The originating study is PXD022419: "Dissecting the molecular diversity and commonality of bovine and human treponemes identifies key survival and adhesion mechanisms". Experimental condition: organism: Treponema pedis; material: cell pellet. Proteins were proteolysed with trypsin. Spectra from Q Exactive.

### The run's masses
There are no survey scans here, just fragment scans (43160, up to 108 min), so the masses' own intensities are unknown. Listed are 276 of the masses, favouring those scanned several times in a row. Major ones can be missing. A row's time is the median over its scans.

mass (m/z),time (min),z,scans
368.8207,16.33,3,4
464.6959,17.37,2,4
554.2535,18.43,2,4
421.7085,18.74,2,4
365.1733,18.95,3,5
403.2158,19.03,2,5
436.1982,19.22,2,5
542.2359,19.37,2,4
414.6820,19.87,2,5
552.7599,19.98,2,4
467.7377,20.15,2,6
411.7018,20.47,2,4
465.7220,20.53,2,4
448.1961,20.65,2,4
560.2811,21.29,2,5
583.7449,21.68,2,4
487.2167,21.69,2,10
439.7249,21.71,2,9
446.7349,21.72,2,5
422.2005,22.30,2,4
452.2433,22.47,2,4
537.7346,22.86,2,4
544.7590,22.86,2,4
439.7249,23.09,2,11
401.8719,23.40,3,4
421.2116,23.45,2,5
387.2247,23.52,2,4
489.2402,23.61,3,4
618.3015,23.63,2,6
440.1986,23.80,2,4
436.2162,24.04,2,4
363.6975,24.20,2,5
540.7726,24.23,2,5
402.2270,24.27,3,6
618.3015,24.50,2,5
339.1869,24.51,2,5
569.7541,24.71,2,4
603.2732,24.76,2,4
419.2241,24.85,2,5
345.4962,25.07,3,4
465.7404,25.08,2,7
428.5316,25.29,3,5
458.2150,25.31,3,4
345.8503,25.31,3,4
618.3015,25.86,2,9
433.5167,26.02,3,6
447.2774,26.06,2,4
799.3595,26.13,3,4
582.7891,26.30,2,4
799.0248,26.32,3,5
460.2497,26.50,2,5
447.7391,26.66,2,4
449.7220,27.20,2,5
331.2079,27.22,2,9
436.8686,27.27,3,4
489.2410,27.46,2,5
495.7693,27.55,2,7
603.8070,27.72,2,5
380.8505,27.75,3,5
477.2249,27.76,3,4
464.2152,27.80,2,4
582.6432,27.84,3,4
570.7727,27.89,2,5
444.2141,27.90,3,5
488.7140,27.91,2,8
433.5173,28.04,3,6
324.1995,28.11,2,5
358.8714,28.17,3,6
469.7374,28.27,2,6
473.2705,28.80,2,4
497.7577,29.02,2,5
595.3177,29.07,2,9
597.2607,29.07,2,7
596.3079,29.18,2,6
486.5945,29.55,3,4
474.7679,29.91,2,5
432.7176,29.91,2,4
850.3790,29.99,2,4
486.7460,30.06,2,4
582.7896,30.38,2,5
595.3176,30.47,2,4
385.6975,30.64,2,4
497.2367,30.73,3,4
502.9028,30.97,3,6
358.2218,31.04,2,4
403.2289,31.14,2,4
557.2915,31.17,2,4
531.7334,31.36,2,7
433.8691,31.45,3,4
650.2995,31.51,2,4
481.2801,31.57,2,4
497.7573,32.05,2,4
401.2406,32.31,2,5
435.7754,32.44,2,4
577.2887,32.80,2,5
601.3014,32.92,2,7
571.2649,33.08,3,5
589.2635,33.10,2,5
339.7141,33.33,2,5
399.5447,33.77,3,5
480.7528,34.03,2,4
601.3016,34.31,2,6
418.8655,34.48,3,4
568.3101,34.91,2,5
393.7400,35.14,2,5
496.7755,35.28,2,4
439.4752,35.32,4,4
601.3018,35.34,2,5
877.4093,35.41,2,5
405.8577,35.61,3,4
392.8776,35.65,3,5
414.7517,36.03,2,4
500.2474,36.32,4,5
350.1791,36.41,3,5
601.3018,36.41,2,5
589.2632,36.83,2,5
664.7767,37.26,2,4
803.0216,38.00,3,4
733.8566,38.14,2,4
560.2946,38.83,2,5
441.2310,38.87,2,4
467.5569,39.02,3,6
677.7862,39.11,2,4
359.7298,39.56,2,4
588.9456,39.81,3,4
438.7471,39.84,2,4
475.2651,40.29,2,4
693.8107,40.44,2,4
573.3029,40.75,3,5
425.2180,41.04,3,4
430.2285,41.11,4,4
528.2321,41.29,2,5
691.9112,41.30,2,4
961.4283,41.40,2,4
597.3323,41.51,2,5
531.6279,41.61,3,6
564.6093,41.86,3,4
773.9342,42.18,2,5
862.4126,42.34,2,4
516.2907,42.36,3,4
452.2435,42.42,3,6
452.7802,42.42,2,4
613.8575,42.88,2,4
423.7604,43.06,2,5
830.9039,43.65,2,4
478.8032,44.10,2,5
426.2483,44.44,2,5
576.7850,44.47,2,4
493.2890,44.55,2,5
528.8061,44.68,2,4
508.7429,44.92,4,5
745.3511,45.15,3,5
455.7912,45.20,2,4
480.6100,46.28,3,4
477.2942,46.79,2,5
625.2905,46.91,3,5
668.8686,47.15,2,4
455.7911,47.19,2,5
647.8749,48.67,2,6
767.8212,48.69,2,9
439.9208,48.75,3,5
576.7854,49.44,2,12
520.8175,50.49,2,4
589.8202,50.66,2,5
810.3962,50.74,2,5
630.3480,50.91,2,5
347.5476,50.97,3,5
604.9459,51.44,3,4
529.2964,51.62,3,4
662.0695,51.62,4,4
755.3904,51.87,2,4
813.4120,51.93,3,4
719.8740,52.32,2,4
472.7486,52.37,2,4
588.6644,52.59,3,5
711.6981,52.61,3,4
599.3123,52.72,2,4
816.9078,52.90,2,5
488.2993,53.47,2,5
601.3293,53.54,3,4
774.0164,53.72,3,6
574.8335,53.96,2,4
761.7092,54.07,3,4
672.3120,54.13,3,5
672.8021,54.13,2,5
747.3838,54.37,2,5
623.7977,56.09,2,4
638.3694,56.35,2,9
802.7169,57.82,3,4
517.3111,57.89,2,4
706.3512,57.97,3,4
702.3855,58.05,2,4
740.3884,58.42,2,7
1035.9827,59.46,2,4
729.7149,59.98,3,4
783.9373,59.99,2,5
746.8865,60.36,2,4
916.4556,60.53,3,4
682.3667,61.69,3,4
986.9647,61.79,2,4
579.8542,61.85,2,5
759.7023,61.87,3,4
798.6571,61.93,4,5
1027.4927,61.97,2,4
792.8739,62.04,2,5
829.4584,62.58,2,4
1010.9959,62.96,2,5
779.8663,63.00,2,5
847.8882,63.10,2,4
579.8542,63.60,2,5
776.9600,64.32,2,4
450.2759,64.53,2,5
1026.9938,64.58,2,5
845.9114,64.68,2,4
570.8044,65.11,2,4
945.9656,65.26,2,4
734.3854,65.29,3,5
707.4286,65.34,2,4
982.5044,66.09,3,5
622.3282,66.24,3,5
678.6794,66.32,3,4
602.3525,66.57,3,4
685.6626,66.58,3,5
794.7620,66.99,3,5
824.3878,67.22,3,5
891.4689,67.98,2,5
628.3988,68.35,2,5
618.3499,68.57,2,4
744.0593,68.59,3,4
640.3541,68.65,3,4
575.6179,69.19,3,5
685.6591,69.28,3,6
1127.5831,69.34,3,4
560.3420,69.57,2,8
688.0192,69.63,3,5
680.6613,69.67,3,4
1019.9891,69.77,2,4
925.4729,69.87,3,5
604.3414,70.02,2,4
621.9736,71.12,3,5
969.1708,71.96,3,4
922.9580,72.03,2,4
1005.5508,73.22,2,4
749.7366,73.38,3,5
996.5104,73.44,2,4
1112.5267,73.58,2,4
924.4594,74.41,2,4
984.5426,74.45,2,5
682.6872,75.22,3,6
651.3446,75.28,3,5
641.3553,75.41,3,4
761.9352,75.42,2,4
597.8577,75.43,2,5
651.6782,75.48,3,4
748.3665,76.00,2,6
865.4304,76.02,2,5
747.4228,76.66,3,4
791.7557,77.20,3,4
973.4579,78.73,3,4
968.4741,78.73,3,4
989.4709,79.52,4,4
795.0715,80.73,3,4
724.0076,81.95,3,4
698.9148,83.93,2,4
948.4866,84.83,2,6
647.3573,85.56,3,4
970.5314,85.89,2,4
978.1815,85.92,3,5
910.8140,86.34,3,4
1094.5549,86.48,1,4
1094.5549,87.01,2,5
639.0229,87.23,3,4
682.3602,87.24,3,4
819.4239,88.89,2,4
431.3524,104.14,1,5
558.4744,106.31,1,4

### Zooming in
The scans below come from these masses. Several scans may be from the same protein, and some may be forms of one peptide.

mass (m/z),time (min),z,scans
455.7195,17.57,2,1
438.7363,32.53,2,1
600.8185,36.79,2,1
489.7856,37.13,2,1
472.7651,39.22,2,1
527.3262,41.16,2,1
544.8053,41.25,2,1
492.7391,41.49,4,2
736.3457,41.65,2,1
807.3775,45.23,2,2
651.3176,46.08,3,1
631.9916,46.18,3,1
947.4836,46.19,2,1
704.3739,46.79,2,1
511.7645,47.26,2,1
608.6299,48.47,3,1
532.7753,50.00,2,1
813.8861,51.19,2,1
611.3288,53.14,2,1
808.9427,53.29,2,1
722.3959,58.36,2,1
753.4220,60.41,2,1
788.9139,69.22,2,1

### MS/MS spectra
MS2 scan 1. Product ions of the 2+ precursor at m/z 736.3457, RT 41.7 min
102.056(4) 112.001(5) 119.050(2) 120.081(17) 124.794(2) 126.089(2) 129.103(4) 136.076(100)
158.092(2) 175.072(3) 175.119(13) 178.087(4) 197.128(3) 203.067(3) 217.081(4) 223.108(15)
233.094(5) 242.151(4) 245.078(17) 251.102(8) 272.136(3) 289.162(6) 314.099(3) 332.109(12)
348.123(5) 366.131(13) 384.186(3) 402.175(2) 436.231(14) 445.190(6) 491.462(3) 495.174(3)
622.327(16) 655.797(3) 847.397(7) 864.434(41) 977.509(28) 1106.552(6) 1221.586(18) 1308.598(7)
Putative IDs:
1. YSDELQNSVFNR - very high
From: Protein HflC (TPE_2039, S6A158, Treponema pedis)
Explained peaks: 136.076 -> Y immonium, 864.434 -> y7, 977.509 -> y8, 1221.586 -> y10, 245.078 -> DE internal, 120.081 -> F immonium, 622.327 -> y5, 223.108 -> a2, 436.231 -> y3, 175.119 -> y1, 366.131 -> b3, 332.109 -> SDE internal, 251.102 -> b2, 1308.598 -> y11, 847.397 -> y7-NH3, 1106.552 -> y9, 445.190 -> SDEL internal, 289.162 -> y2, 233.094 -> b2-H2O, 348.123 -> b3-H2O, 102.056 -> E immonium, 217.081 -> DE-CO internal, 242.151 -> LQ internal, 314.099 -> SDE-H2O internal, 272.136 -> y2-NH3, 495.174 -> b4, 175.072 -> SD-CO internal, 203.067 -> SD internal, 158.092 -> y1-NH3

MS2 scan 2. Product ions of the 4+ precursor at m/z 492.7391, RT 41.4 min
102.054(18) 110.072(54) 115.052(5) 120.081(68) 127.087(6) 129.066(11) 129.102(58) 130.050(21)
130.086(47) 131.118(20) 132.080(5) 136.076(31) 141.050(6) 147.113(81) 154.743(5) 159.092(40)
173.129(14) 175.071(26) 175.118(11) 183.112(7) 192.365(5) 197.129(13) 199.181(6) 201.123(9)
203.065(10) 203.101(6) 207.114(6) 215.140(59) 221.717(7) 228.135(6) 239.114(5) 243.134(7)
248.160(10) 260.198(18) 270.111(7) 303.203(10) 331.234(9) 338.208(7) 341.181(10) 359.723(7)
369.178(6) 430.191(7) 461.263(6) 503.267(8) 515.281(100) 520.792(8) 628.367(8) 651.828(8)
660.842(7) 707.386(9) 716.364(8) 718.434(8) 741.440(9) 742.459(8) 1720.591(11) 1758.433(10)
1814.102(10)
Putative IDs:
1. DSLNM[+15.9949]ADTEAWHHIAIK - high
From: ABC transporter permease (TPE_1913, S5ZP39, Treponema pedis)
Explained peaks: 147.113 -> y1, 129.102 -> y1-H2O, 110.072 -> H immonium, 130.086 -> y1-NH3, 159.092 -> W immonium, 175.071 -> a2, 102.054 -> E immonium, 260.198 -> y2, 203.065 -> b2, 331.234 -> y3, 651.828 -> y11-H2O++, 718.434 -> y6, 660.842 -> y11++, 359.723 -> y6++, 430.191 -> b4

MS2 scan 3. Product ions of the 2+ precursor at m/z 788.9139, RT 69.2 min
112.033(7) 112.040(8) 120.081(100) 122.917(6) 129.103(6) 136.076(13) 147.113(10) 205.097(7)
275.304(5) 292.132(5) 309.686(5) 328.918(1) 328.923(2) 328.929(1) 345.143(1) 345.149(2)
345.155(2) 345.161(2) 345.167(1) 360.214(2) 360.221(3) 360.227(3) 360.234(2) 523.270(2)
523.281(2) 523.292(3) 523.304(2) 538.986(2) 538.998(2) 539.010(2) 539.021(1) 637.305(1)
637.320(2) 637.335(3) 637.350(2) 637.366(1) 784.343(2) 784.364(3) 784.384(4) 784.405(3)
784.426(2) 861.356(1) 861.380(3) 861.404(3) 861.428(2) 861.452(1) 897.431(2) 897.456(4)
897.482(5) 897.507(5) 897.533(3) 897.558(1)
Putative IDs:
1. FGSGFALLFGGYNVK - very high
From: ABC transporter permease (TPE_1913, S5ZP39, Treponema pedis)
Explained peaks: 120.081 -> F immonium, 136.076 -> Y immonium, 147.113 -> y1, 205.097 -> b2, 129.103 -> y1-H2O, 897.482 -> y8, 292.132 -> b3, 784.405 -> y7, 360.227 -> y3, 637.335 -> y6, 523.292 -> y4

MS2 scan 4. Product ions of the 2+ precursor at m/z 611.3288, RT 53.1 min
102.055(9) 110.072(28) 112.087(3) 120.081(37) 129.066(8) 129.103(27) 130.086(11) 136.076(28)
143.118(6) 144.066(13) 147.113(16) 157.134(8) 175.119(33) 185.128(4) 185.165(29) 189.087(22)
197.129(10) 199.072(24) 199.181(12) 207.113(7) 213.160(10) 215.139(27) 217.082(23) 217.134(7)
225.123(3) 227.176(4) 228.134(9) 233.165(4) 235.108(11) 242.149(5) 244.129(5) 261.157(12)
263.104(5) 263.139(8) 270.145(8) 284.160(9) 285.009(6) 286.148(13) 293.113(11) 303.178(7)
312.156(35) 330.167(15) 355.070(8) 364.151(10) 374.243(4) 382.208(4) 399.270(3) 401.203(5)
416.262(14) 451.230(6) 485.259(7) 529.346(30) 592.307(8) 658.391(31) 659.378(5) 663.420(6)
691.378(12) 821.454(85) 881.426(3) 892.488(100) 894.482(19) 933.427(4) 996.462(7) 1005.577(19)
Putative IDs:
1. DTLAYEILQR - very high
From: Protein HflC (TPE_2039, S6A158, Treponema pedis)
Explained peaks: 892.488 -> y7, 821.454 -> y6, 312.156 -> b3-H2O, 175.119 -> y1, 658.391 -> y5, 529.346 -> y4, 136.076 -> Y immonium, 215.139 -> TL internal, 199.072 -> b2-H2O, 217.082 -> b2, 189.087 -> a2, 1005.577 -> y8, 330.167 -> b3, 416.262 -> y3, 286.148 -> y2-NH3, 199.181 -> IL-CO internal, 293.113 -> YE internal, 235.108 -> AY internal, 197.129 -> TL-H2O internal, 364.151 -> AYE internal, 102.055 -> E immonium, 157.134 -> LA-CO internal, 303.178 -> y2, 207.113 -> AY-CO internal, 242.149 -> LQ internal, 401.203 -> b4, 227.176 -> IL internal, 185.128 -> LA internal, 112.087 -> R-NH3 immonium

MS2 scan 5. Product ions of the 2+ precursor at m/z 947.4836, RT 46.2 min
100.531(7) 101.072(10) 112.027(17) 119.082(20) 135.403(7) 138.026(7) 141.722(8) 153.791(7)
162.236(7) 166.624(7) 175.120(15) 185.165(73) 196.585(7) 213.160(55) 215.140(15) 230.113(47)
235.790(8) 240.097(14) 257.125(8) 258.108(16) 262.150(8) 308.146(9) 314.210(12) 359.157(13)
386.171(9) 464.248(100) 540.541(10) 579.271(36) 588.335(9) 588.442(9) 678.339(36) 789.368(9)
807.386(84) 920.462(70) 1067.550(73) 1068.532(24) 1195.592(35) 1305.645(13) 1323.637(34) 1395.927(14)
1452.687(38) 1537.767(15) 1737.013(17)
Putative IDs:
1. VLTQEQQFIEVDTTSR - very high
From: Protein HflC (TPE_2039, S6A158, Treponema pedis)
Explained peaks: 464.248 -> y4, 807.386 -> y7, 1067.550 -> y9, 185.165 -> a2, 920.462 -> y8, 213.160 -> b2, 230.113 -> TQ internal, 1452.687 -> y12, 678.339 -> y6, 579.271 -> y5, 1195.592 -> y10, 1323.637 -> y11, 258.108 -> QE internal, 175.120 -> y1, 215.140 -> LT internal, 240.097 -> QE-H2O internal, 359.157 -> TQE internal, 1305.645 -> y11-H2O, 314.210 -> b3, 101.072 -> Q immonium, 789.368 -> y7-H2O, 257.125 -> QQ internal, 262.150 -> y2

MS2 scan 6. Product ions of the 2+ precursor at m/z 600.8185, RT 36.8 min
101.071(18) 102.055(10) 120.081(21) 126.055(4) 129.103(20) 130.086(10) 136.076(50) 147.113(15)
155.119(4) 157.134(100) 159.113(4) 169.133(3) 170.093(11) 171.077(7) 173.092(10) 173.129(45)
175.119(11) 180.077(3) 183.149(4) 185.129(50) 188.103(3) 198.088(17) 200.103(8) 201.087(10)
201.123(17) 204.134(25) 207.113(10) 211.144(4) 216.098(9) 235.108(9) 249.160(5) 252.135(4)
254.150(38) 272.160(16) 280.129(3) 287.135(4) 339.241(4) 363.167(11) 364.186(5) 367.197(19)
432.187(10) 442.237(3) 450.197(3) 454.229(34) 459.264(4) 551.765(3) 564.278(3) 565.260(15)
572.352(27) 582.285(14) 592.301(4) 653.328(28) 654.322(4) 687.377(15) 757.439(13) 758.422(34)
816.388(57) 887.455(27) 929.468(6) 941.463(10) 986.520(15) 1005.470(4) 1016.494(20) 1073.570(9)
Putative IDs:
1. ALSIYAQSYGK - very high
From: Protein HflC (TPE_2039, S6A158, Treponema pedis)
Explained peaks: 157.134 -> a2, 816.388 -> y7, 185.129 -> b2, 136.076 -> Y immonium, 173.129 -> LS-CO internal, 254.150 -> b3-H2O, 454.229 -> y4, 653.328 -> y6, 204.134 -> y2, 129.103 -> y1-H2O, 1016.494 -> y9, 367.197 -> y3, 101.071 -> Q immonium, 198.088 -> QS-H2O internal, 201.123 -> LS internal, 272.160 -> b3, 147.113 -> y1, 565.260 -> y5-NH3, 582.285 -> y5, 363.167 -> YAQ internal, 207.113 -> YA-CO internal, 130.086 -> y1-NH3, 216.098 -> QS internal, 235.108 -> YA internal, 200.103 -> AQ internal, 929.468 -> y8, 364.186 -> SIY internal, 592.301 -> precursor-NH3++, 287.135 -> AQS internal, 188.103 -> QS-CO internal, 450.197 -> YAQS internal, 564.278 -> y5-H2O

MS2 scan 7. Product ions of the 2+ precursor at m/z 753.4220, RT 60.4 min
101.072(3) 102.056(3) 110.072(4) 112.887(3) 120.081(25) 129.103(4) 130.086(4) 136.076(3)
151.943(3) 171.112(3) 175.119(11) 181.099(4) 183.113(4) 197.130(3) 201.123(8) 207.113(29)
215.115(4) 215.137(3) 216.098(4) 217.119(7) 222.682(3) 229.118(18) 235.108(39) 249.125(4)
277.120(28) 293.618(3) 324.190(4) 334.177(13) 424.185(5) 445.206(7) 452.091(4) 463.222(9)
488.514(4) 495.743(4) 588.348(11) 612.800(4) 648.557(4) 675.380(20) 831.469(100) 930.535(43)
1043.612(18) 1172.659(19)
Putative IDs:
1. SFVELVGVSGISVGR - very high
From: ABC transporter permease (TPE_1913, S5ZP39, Treponema pedis)
Explained peaks: 831.469 -> b8, 930.535 -> y10, 235.108 -> b2, 207.113 -> a2, 120.081 -> F immonium, 675.380 -> b6, 1172.659 -> y12, 1043.612 -> y11, 229.118 -> VE internal, 334.177 -> b3, 588.348 -> y6, 175.119 -> y1, 463.222 -> b4, 201.123 -> IS internal, 445.206 -> b4-H2O, 183.113 -> IS-H2O internal, 215.115 -> y2-NH3, 171.112 -> GI internal, 102.056 -> E immonium

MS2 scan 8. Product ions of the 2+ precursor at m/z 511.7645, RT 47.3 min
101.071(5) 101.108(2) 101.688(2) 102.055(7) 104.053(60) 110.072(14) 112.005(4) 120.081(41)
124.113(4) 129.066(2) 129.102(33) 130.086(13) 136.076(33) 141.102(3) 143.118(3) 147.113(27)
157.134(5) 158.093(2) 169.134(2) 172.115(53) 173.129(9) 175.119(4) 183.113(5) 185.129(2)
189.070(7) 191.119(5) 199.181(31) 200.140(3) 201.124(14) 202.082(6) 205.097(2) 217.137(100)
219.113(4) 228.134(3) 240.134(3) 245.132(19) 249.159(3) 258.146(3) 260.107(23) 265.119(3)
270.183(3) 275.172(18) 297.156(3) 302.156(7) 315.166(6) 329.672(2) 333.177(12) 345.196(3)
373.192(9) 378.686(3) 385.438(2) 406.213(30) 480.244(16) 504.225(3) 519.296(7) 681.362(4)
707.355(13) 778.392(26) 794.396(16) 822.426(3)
Putative IDs:
1. MLAGMIMGAK - very high
From: ABC transporter permease (TPE_1913, S5ZP39, Treponema pedis)
Explained peaks: 217.137 -> a2, 104.053 -> M immonium, 129.102 -> y1-H2O, 406.213 -> y4, 147.113 -> y1, 778.392 -> y8, 260.107 -> AGM internal, 245.132 -> b2, 275.172 -> y3, 201.124 -> y2-NH3, 130.086 -> y1-NH3, 707.355 -> y7, 373.192 -> b4, 302.156 -> GMI internal, 189.070 -> GM internal, 519.296 -> y5, 157.134 -> LA-CO internal, 101.071 -> AG-CO internal, 345.196 -> a4, 258.146 -> y3-NH3, 504.225 -> b5, 200.140 -> y2-H2O, 185.129 -> LA internal, 129.066 -> AG internal, 101.108 -> K immonium

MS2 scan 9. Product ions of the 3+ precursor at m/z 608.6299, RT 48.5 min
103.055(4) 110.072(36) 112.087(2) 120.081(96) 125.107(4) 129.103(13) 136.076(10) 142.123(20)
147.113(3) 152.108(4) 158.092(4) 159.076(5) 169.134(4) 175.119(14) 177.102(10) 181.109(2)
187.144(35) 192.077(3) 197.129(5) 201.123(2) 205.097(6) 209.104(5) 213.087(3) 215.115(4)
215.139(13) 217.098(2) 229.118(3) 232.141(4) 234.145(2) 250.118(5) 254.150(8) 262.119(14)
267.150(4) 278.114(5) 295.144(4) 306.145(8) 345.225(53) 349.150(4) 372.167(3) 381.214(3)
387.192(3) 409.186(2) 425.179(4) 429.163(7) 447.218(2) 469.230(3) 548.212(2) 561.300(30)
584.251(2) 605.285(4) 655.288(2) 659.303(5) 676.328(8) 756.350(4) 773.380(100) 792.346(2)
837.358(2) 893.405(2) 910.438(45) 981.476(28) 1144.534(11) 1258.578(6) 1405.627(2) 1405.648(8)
Putative IDs:
1. ITGFFNYAHPDTDIGR - very high
From: ABC transporter permease (TPE_1913, S5ZP39, Treponema pedis)
Explained peaks: 773.380 -> y7, 120.081 -> F immonium, 345.225 -> y3, 910.438 -> y8, 110.072 -> H immonium, 187.144 -> a2, 561.300 -> y5, 981.476 -> y9, 262.119 -> FN internal, 175.119 -> y1, 215.139 -> b2, 1144.534 -> y10, 136.076 -> Y immonium, 177.102 -> GF-CO internal, 676.328 -> y6, 306.145 -> TGF internal, 1405.648 -> y12, 254.150 -> b3-H2O, 429.163 -> PDTD internal, 1258.578 -> y11, 205.097 -> GF internal, 278.114 -> NY internal, 197.129 -> b2-H2O, 209.104 -> AH internal, 250.118 -> NY-CO internal, 659.303 -> y6-NH3, 159.076 -> TG internal, 232.141 -> y2, 295.144 -> FF internal, 425.179 -> FNY internal, 756.350 -> y7-NH3, 267.150 -> FF-CO internal, 158.092 -> y1-NH3, 215.115 -> y2-NH3, 349.150 -> NYA internal, 387.192 -> y7++, 372.167 -> YAH internal, 229.118 -> DI internal, 213.087 -> PD internal, 201.123 -> DI-CO internal, 893.405 -> y8-NH3, 112.087 -> R-NH3 immonium, 181.109 -> AH-CO internal, 409.186 -> FFN internal

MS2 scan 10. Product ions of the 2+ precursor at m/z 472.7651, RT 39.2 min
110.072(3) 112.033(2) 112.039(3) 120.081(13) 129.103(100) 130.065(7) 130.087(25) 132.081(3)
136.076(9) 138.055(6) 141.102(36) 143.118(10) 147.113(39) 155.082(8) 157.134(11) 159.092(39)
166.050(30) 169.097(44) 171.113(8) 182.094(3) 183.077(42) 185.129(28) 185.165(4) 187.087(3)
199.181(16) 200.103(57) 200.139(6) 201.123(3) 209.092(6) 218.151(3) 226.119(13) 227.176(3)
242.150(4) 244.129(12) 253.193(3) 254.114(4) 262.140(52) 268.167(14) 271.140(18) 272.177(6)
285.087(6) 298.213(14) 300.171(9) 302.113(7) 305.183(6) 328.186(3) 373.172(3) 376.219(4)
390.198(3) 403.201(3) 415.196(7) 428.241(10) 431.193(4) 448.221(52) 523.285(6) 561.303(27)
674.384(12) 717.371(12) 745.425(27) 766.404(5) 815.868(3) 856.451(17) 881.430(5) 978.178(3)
Putative IDs:
1. AQALLWDK - very high
From: ABC transporter permease (TPE_1913, S5ZP39, Treponema pedis)
Explained peaks: 129.103 -> y1-H2O, 200.103 -> b2, 448.221 -> y3, 262.140 -> y2, 183.077 -> b2-NH3, 159.092 -> W immonium, 147.113 -> y1, 185.129 -> AL internal, 745.425 -> y6, 561.303 -> y4, 130.087 -> y1-NH3, 271.140 -> b3, 856.451 -> y7-NH3, 199.181 -> LL-CO internal, 298.213 -> ALL internal, 674.384 -> y5, 244.129 -> y2-H2O, 157.134 -> AL-CO internal, 428.241 -> y7-H2O++, 300.171 -> LW internal, 302.113 -> WD internal, 415.196 -> LWD internal, 272.177 -> LW-CO internal, 431.193 -> y3-NH3, 254.114 -> b3-NH3, 227.176 -> LL internal, 182.094 -> b2-H2O

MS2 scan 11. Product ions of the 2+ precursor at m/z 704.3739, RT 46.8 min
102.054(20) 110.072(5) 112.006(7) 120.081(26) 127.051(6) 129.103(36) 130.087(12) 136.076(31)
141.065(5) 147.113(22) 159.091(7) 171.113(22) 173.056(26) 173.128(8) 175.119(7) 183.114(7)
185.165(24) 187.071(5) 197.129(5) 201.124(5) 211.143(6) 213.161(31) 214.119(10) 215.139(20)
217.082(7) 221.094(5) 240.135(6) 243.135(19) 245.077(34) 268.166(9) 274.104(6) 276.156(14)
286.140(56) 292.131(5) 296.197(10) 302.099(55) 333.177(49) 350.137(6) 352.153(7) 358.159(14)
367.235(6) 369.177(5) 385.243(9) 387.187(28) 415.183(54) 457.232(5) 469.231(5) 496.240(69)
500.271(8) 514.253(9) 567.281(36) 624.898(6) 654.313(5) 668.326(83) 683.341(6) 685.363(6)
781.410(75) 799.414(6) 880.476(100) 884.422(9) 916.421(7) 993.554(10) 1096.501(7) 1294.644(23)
Putative IDs:
1. IGDEIVITAYGEK - very high
From: ABC transporter permease (TPE_1913, S5ZP39, Treponema pedis)
Explained peaks: 880.476 -> y8, 668.326 -> y6, 781.410 -> y7, 496.240 -> y4, 286.140 -> b3, 302.099 -> GDE internal, 415.183 -> b4, 333.177 -> y3, 567.281 -> y5, 129.103 -> y1-H2O, 245.077 -> DE internal, 213.161 -> IV internal, 136.076 -> Y immonium, 387.187 -> a4, 173.056 -> GD internal, 185.165 -> IV-CO internal, 1294.644 -> y12, 147.113 -> y1, 171.113 -> b2, 102.054 -> E immonium, 215.139 -> IT internal, 243.135 -> EI internal, 358.159 -> DEI internal, 276.156 -> y2, 130.087 -> y1-NH3, 993.554 -> y9, 385.243 -> VITA internal, 217.082 -> DE-CO internal, 350.137 -> YGE internal, 221.094 -> YG internal, 187.071 -> GE internal, 197.129 -> IT-H2O internal, 292.131 -> AYG internal, 457.232 -> DEIV internal

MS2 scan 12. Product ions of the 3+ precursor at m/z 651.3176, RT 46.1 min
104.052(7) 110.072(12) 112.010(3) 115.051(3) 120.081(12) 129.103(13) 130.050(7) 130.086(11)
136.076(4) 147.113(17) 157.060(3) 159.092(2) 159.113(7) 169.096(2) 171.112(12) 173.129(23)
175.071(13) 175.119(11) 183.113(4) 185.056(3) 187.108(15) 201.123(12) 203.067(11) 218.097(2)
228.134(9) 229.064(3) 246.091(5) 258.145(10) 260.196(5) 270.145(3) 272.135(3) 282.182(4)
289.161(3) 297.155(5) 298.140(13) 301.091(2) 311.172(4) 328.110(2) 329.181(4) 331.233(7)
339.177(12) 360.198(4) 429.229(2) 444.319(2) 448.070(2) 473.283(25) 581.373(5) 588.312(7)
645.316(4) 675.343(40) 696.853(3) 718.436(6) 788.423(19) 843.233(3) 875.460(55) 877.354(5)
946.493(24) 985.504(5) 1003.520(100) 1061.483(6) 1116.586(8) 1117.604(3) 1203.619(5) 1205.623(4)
Against scan 2, this peptide measures about 16.00 Da lighter. Recurring here: that scan's b2, y1, y2, y3 and y6.
Putative IDs:
1. DSLNMADTEAWHHIAIK - very high
From: ABC transporter permease (TPE_1913, S5ZP39, Treponema pedis)
Explained peaks: 147.113 -> y1, 175.071 -> a2, 298.140 -> b3-H2O, 129.103 -> y1-H2O, 110.072 -> H immonium, 130.086 -> y1-NH3, 203.067 -> b2, 104.052 -> M immonium, 331.233 -> y3, 718.436 -> y6, 581.373 -> y5, 260.196 -> y2, 1205.623 -> y10, 645.316 -> precursor-H2O+++, 185.056 -> b2-H2O, 159.092 -> W immonium, 444.319 -> y4
Further peaks fit a co-eluting peptide: VSIGASLSDIANR, charge 2, m/z 651.85; its peaks: 175.119 -> y1, 187.108 -> b2, 289.161 -> y2, 360.198 -> y3, 473.283 -> y4, 588.312 -> y5, 675.343 -> y6, 788.423 -> y7, 875.460 -> y8, 946.493 -> y9, 1003.520 -> y10

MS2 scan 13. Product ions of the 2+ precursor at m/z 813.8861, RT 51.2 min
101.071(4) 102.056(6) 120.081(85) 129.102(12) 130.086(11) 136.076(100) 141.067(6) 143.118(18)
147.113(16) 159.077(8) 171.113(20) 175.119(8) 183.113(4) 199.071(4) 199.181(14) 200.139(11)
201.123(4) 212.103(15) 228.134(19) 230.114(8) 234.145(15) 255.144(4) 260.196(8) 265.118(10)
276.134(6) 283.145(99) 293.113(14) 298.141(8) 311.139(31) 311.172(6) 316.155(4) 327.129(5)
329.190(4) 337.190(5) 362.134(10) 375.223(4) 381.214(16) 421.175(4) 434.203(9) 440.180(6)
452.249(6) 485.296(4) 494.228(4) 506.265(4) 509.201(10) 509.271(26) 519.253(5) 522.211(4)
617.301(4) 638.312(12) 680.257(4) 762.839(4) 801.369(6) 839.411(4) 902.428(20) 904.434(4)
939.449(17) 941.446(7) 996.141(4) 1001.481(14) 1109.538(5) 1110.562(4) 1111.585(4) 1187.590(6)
Putative IDs:
1. FYESVVTYEGAFSK - very high
From: Protein HflC (TPE_2039, S6A158, Treponema pedis)
Explained peaks: 136.076 -> Y immonium, 283.145 -> a2, 120.081 -> F immonium, 311.139 -> b2, 509.271 -> y5, 902.428 -> y8, 147.113 -> y1, 381.214 -> y3, 234.145 -> y2, 1001.481 -> y9, 293.113 -> YE internal, 129.102 -> y1-H2O, 638.312 -> y6, 130.086 -> y1-NH3, 509.201 -> b4-H2O, 265.118 -> TY internal, 440.180 -> b3, 801.369 -> y7, 452.249 -> y4, 102.056 -> E immonium, 1187.590 -> y11, 276.134 -> GAF internal, 201.123 -> VT internal, 183.113 -> VT-H2O internal

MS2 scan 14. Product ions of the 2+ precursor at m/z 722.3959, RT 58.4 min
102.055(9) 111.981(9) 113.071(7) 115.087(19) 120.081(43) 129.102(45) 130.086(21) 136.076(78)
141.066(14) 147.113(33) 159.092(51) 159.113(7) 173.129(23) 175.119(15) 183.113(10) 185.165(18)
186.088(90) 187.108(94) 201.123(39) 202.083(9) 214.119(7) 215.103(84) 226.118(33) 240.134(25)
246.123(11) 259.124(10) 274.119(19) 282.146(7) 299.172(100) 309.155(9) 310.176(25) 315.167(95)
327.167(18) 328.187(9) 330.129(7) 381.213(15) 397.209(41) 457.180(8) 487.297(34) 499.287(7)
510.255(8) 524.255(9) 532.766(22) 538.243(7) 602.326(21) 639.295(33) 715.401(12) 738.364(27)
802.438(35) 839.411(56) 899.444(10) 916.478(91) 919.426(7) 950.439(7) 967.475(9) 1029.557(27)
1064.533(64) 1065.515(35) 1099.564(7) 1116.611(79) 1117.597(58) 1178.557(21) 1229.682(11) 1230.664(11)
Putative IDs:
1. DVISINSLDNVVR - very high
From: Protein HflC (TPE_2039, S6A158, Treponema pedis)
Explained peaks: 315.167 -> SIN internal, 187.108 -> a2, 916.478 -> y8, 215.103 -> b2, 1116.611 -> y10, 397.209 -> b4-H2O, 802.438 -> y7, 487.297 -> y4, 1029.557 -> y9, 310.176 -> b3-H2O, 602.326 -> y5, 175.119 -> y1, 715.401 -> y6, 1229.682 -> y11, 899.444 -> y8-NH3, 328.187 -> b3, 1099.564 -> y10-NH3
Further peaks fit a co-eluting peptide: NAILSWNSVNPQTVEEAYK, charge 3, m/z 721.70; its peaks: 147.113 -> y1, 186.088 -> b2, 299.172 -> b3, 381.213 -> y3, 499.287 -> b5, 510.255 -> y4, 639.295 -> y5, 738.364 -> y6, 839.411 -> y7, 967.475 -> y8

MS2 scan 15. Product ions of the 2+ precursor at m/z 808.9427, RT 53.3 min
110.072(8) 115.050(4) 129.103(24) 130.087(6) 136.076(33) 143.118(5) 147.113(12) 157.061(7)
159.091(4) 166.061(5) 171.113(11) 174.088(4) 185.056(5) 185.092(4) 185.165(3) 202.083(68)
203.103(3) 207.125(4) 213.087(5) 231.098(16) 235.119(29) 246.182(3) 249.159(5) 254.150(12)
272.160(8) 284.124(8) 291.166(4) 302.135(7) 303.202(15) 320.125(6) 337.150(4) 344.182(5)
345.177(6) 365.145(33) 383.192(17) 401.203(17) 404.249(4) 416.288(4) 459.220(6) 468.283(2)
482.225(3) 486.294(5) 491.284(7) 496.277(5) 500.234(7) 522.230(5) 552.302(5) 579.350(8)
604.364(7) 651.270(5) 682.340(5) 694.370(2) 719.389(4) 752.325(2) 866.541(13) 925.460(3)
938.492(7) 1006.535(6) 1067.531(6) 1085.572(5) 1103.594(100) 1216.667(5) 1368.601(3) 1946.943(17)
Putative IDs:
1. VATEIPSSIDLSLSGK - very high
From: ABC transporter permease (TPE_1913, S5ZP39, Treponema pedis)
Explained peaks: 1103.594 -> y11, 129.103 -> y1-H2O, 401.203 -> b4, 383.192 -> b4-H2O, 254.150 -> b3-H2O, 147.113 -> y1, 171.113 -> b2, 272.160 -> b3, 284.124 -> ATE-H2O internal, 500.234 -> PSSID internal, 302.135 -> ATE internal, 491.284 -> y5, 604.364 -> y6, 1006.535 -> y10, 130.087 -> y1-NH3, 345.177 -> SLSG internal, 344.182 -> TEI internal, 143.118 -> a2, 552.302 -> y11++, 1216.667 -> y12, 1085.572 -> y11-H2O, 496.277 -> b5-H2O, 719.389 -> y7, 291.166 -> y3, 404.249 -> y4

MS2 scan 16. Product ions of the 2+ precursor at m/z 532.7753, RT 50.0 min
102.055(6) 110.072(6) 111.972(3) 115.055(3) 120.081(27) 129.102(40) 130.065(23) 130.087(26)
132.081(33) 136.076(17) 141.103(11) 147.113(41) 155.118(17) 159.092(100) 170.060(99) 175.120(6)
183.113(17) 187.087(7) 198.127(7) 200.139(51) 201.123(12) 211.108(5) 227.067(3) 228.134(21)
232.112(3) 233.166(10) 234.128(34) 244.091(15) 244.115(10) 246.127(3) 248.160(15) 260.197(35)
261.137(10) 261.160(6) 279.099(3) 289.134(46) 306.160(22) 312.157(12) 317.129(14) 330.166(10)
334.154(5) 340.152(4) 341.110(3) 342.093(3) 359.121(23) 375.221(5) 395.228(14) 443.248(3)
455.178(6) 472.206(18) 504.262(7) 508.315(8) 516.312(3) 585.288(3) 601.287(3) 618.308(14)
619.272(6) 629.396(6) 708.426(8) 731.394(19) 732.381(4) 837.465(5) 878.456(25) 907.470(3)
Putative IDs:
1. WFLNEDIK - very high
From: ABC transporter permease (TPE_1913, S5ZP39, Treponema pedis)
Explained peaks: 159.092 -> W immonium, 147.113 -> y1, 129.102 -> y1-H2O, 260.197 -> y2, 120.081 -> F immonium, 130.087 -> y1-NH3, 878.456 -> y7, 359.121 -> NED internal, 306.160 -> a2, 731.394 -> y6, 472.206 -> LNED internal, 618.308 -> y5, 504.262 -> y4, 102.055 -> E immonium, 334.154 -> b2, 375.221 -> y3, 601.287 -> y5-NH3, 341.110 -> NED-H2O internal

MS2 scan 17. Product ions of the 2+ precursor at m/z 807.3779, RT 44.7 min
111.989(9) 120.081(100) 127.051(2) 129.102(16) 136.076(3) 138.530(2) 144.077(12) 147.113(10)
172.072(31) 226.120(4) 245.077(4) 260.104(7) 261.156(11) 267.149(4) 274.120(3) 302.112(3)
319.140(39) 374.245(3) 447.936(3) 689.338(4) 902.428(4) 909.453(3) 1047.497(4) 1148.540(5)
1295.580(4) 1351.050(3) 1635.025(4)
Putative IDs:
1. NGFFTEQTADELNK - very high
From: ABC transporter permease (TPE_1913, S5ZP39, Treponema pedis)
Explained peaks: 120.081 -> F immonium, 319.140 -> b3, 172.072 -> b2, 129.102 -> y1-H2O, 144.077 -> a2, 261.156 -> y2, 147.113 -> y1, 1148.540 -> y10, 245.077 -> DE internal, 1047.497 -> y9, 689.338 -> y6, 374.245 -> y3, 302.112 -> b3-NH3

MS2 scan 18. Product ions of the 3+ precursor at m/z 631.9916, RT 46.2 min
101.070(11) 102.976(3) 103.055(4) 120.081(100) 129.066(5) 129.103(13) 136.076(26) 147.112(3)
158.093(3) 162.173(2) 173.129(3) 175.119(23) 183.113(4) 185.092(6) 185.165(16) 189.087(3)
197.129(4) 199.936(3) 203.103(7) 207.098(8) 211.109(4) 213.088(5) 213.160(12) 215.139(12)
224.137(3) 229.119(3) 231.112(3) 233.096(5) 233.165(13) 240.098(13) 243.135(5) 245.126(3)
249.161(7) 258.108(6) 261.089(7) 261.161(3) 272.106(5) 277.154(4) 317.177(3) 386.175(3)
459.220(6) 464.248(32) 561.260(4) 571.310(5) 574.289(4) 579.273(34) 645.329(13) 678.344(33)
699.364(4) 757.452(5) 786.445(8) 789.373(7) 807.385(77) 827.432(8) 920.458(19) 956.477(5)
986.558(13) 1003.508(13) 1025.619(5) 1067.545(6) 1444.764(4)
Same neutral mass as scan 5, in a different charge state and at about the same time. Recurring here: that scan's b2, y1, y4, y5, y6, y7, y8 and y9.
Putative IDs:
1. VLTQEQQFIEVDTTSR - very high
From: Protein HflC (TPE_2039, S6A158, Treponema pedis)
Explained peaks: 120.081 -> F immonium, 807.385 -> y7, 579.273 -> y5, 678.344 -> y6, 464.248 -> y4, 175.119 -> y1, 920.458 -> y8, 185.165 -> a2, 233.165 -> FI-CO internal, 240.098 -> QE-H2O internal, 213.160 -> b2, 215.139 -> LT internal, 101.070 -> Q immonium, 827.432 -> b7, 203.103 -> TT internal, 789.373 -> y7-H2O, 258.108 -> QE internal, 185.092 -> TT-H2O internal, 1067.545 -> y9, 243.135 -> IE internal, 956.477 -> b8-H2O, 571.310 -> b5, 699.364 -> b6, 561.260 -> y5-H2O, 197.129 -> LT-H2O internal, 211.109 -> EV-H2O internal, 189.087 -> TS internal, 245.126 -> y2-NH3, 261.161 -> FI internal, 158.093 -> y1-NH3, 229.119 -> EV internal

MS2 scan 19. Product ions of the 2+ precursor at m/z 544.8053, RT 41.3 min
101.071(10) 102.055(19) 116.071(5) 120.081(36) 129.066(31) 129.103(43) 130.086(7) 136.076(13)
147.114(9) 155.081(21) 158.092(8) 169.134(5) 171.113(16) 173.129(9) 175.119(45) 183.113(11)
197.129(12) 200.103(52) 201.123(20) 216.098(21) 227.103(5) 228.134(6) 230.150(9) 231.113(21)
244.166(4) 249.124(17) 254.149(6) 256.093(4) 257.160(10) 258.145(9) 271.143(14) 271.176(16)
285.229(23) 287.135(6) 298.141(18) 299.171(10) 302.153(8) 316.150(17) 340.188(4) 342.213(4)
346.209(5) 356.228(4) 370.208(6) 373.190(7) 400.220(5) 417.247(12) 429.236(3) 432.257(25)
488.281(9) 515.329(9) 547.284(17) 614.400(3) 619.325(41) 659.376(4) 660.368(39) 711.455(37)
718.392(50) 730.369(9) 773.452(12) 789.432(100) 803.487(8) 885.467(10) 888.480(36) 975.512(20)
Putative IDs:
1. LSDIIDSAVR - high
From: Protein HflC (TPE_2039, S6A158, Treponema pedis)
Explained peaks: 175.119 -> y1, 660.368 -> y6, 888.480 -> y8, 432.257 -> y4, 201.123 -> b2, 975.512 -> y9, 298.141 -> b3-H2O, 547.284 -> y5, 316.150 -> b3, 773.452 -> y7, 183.113 -> b2-H2O, 257.160 -> y2-NH3, 173.129 -> a2, 258.145 -> SAV internal, 158.092 -> y1-NH3, 429.236 -> b4
Further peaks fit a co-eluting peptide: AGAVAVMALER, charge 2, m/z 544.30; its peaks: 129.066 -> b2, 200.103 -> b3, 299.171 -> b4, 370.208 -> b5, 417.247 -> y3, 488.281 -> y4, 619.325 -> y5, 718.392 -> y6, 789.432 -> y7

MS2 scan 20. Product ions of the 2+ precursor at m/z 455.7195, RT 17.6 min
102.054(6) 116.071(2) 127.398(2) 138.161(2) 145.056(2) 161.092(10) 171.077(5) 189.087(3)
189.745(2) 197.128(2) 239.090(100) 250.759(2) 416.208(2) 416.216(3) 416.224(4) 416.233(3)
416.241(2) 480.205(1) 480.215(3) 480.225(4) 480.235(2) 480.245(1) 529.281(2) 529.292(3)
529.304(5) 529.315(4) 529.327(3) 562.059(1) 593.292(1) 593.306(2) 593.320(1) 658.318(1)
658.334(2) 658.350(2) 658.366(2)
Putative IDs:
1. TSEIGTM[+15.9949]R - high
From: ABC transporter permease (TPE_1913, S5ZP39, Treponema pedis)
Explained peaks: 161.092 -> a2, 102.054 -> E immonium, 171.077 -> b2-H2O, 416.224 -> y4-CH4SO, 480.225 -> y4, 189.087 -> b2, 658.350 -> y6-CH4SO, 593.306 -> y5

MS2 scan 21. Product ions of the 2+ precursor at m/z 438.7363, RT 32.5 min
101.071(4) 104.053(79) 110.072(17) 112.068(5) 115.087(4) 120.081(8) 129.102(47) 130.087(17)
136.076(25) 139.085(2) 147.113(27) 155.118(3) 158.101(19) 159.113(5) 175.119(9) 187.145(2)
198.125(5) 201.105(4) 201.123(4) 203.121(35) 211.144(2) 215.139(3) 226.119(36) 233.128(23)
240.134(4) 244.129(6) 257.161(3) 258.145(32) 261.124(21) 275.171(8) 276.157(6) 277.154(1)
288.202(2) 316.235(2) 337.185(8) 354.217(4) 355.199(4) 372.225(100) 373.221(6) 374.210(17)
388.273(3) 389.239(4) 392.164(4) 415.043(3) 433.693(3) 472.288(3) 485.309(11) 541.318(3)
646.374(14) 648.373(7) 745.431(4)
Putative IDs:
1. MPYLPQK - very high
From: ABC transporter permease (TPE_1913, S5ZP39, Treponema pedis)
Explained peaks: 372.225 -> y3, 104.053 -> M immonium, 129.102 -> y1-H2O, 226.119 -> PQ internal, 258.145 -> y2-NH3, 147.113 -> y1, 136.076 -> Y immonium, 233.128 -> PY-CO internal, 261.124 -> PY internal, 374.210 -> PYL internal, 130.087 -> y1-NH3, 485.309 -> y4, 275.171 -> y2, 648.373 -> y5, 198.125 -> PQ-CO internal, 392.164 -> b3, 201.105 -> a2, 745.431 -> y6, 354.217 -> y3-H2O, 355.199 -> y3-NH3, 101.071 -> Q immonium, 257.161 -> y2-H2O, 211.144 -> LP internal, 277.154 -> YL internal

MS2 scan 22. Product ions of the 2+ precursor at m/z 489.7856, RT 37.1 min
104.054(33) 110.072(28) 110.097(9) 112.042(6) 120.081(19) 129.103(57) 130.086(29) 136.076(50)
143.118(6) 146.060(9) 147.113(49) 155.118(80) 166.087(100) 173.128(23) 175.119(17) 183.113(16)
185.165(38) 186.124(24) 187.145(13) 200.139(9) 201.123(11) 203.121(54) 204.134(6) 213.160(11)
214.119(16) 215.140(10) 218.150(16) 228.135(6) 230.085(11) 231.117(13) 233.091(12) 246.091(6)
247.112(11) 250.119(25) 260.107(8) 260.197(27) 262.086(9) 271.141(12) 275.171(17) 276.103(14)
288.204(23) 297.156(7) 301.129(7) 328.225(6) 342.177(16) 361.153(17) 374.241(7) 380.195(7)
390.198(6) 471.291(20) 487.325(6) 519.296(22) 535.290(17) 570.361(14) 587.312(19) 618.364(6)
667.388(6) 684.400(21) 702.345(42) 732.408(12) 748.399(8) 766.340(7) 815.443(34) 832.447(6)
Putative IDs:
1. NYTILVAGK - moderate
From: TrkA-N domain-containing protein (TPE_2533, S5ZX24, Treponema pedis), if the peptide is right
Explained peaks: 129.103 -> y1-H2O, 136.076 -> Y immonium, 147.113 -> y1, 130.086 -> y1-NH3, 250.119 -> a2, 186.124 -> y2-H2O, 587.312 -> b5-H2O, 361.153 -> b3-H2O, 275.171 -> y3, 374.241 -> y4, 228.135 -> VAG internal, 204.134 -> y2, 487.325 -> y5, 832.447 -> b8, 328.225 -> TIL internal

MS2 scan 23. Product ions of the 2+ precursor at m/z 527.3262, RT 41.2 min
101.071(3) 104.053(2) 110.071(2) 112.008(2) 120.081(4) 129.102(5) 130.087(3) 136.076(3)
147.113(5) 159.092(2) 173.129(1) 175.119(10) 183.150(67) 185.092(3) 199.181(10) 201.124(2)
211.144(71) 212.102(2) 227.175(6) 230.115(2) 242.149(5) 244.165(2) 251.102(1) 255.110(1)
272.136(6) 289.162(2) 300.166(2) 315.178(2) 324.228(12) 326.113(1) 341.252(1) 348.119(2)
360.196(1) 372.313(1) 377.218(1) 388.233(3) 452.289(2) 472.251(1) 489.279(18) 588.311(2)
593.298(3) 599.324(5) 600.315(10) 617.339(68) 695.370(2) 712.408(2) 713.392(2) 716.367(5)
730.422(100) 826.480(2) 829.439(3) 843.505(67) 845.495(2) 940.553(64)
Putative IDs:
1. IPLIQTVNR - very high
From: Protein HflC (TPE_2039, S6A158, Treponema pedis)
Explained peaks: 730.422 -> y6, 211.144 -> b2, 617.339 -> y5, 183.150 -> a2, 843.505 -> y7, 940.553 -> y8, 489.279 -> y4, 324.228 -> b3, 175.119 -> y1, 600.315 -> y5-NH3, 199.181 -> LI-CO internal, 227.175 -> LI internal, 272.136 -> y2-NH3, 242.149 -> IQ internal, 599.324 -> y5-H2O, 101.071 -> Q immonium, 388.233 -> y3, 826.480 -> y7-NH3, 712.408 -> y6-H2O, 713.392 -> y6-NH3, 300.166 -> y5-H2O++, 212.102 -> QT-H2O internal, 230.115 -> QT internal, 201.124 -> TV internal, 289.162 -> y2, 452.289 -> PLIQ internal, 173.129 -> TV-CO internal, 472.251 -> y4-NH3

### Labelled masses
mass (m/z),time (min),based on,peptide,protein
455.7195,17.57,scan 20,TSEIGTM[+15.9949]R,ABC transporter permease (S5ZP39)
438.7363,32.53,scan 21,MPYLPQK,ABC transporter permease (S5ZP39)
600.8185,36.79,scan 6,ALSIYAQSYGK,Protein HflC (S6A158)
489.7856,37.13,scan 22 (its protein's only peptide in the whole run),NYTILVAGK (uncertain),"TrkA-N domain-containing protein (S5ZX24), if the peptide is right (rests on one peptide)"
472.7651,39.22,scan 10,AQALLWDK,ABC transporter permease (S5ZP39)
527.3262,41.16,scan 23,IPLIQTVNR,Protein HflC (S6A158)
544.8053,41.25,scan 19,LSDIIDSAVR,Protein HflC (S6A158)
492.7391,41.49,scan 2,DSLNM[+15.9949]ADTEAWHHIAIK,ABC transporter permease (S5ZP39)
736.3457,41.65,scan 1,YSDELQNSVFNR,Protein HflC (S6A158)
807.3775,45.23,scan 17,NGFFTEQTADELNK,ABC transporter permease (S5ZP39)
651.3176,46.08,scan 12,DSLNMADTEAWHHIAIK,ABC transporter permease (S5ZP39)
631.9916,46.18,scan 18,VLTQEQQFIEVDTTSR,Protein HflC (S6A158)
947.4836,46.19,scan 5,VLTQEQQFIEVDTTSR,Protein HflC (S6A158)
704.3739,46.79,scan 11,IGDEIVITAYGEK,ABC transporter permease (S5ZP39)
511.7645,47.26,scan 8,MLAGMIMGAK,ABC transporter permease (S5ZP39)
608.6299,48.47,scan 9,ITGFFNYAHPDTDIGR,ABC transporter permease (S5ZP39)
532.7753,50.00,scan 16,WFLNEDIK,ABC transporter permease (S5ZP39)
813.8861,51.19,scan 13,FYESVVTYEGAFSK,Protein HflC (S6A158)
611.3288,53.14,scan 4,DTLAYEILQR,Protein HflC (S6A158)
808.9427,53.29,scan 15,VATEIPSSIDLSLSGK,ABC transporter permease (S5ZP39)
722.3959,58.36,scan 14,DVISINSLDNVVR,Protein HflC (S6A158)
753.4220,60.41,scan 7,SFVELVGVSGISVGR,ABC transporter permease (S5ZP39)
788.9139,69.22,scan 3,FGSGFALLFGGYNVK,ABC transporter permease (S5ZP39)

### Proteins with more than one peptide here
- Scans 1, 4, 5, 6, 13, 14, 18, 19 and 23: 8 peptides of Protein HflC (TPE_2039, S6A158, Treponema pedis). These scans cover residues 76-84, 99-114, 123-159, 200-209, 231-242 and 295-305 of its 343 residues.
- Scans 2, 3, 7, 8, 9, 10, 11, 12, 15, 16, 17, 20 and 21: 12 peptides of ABC transporter permease (TPE_1913, S5ZP39, Treponema pedis). These scans cover residues 71-85, 90-96, 198-210, 218-233, 244-269, 309-325, 328-357, 400-407 and 453-467 of its 508 residues.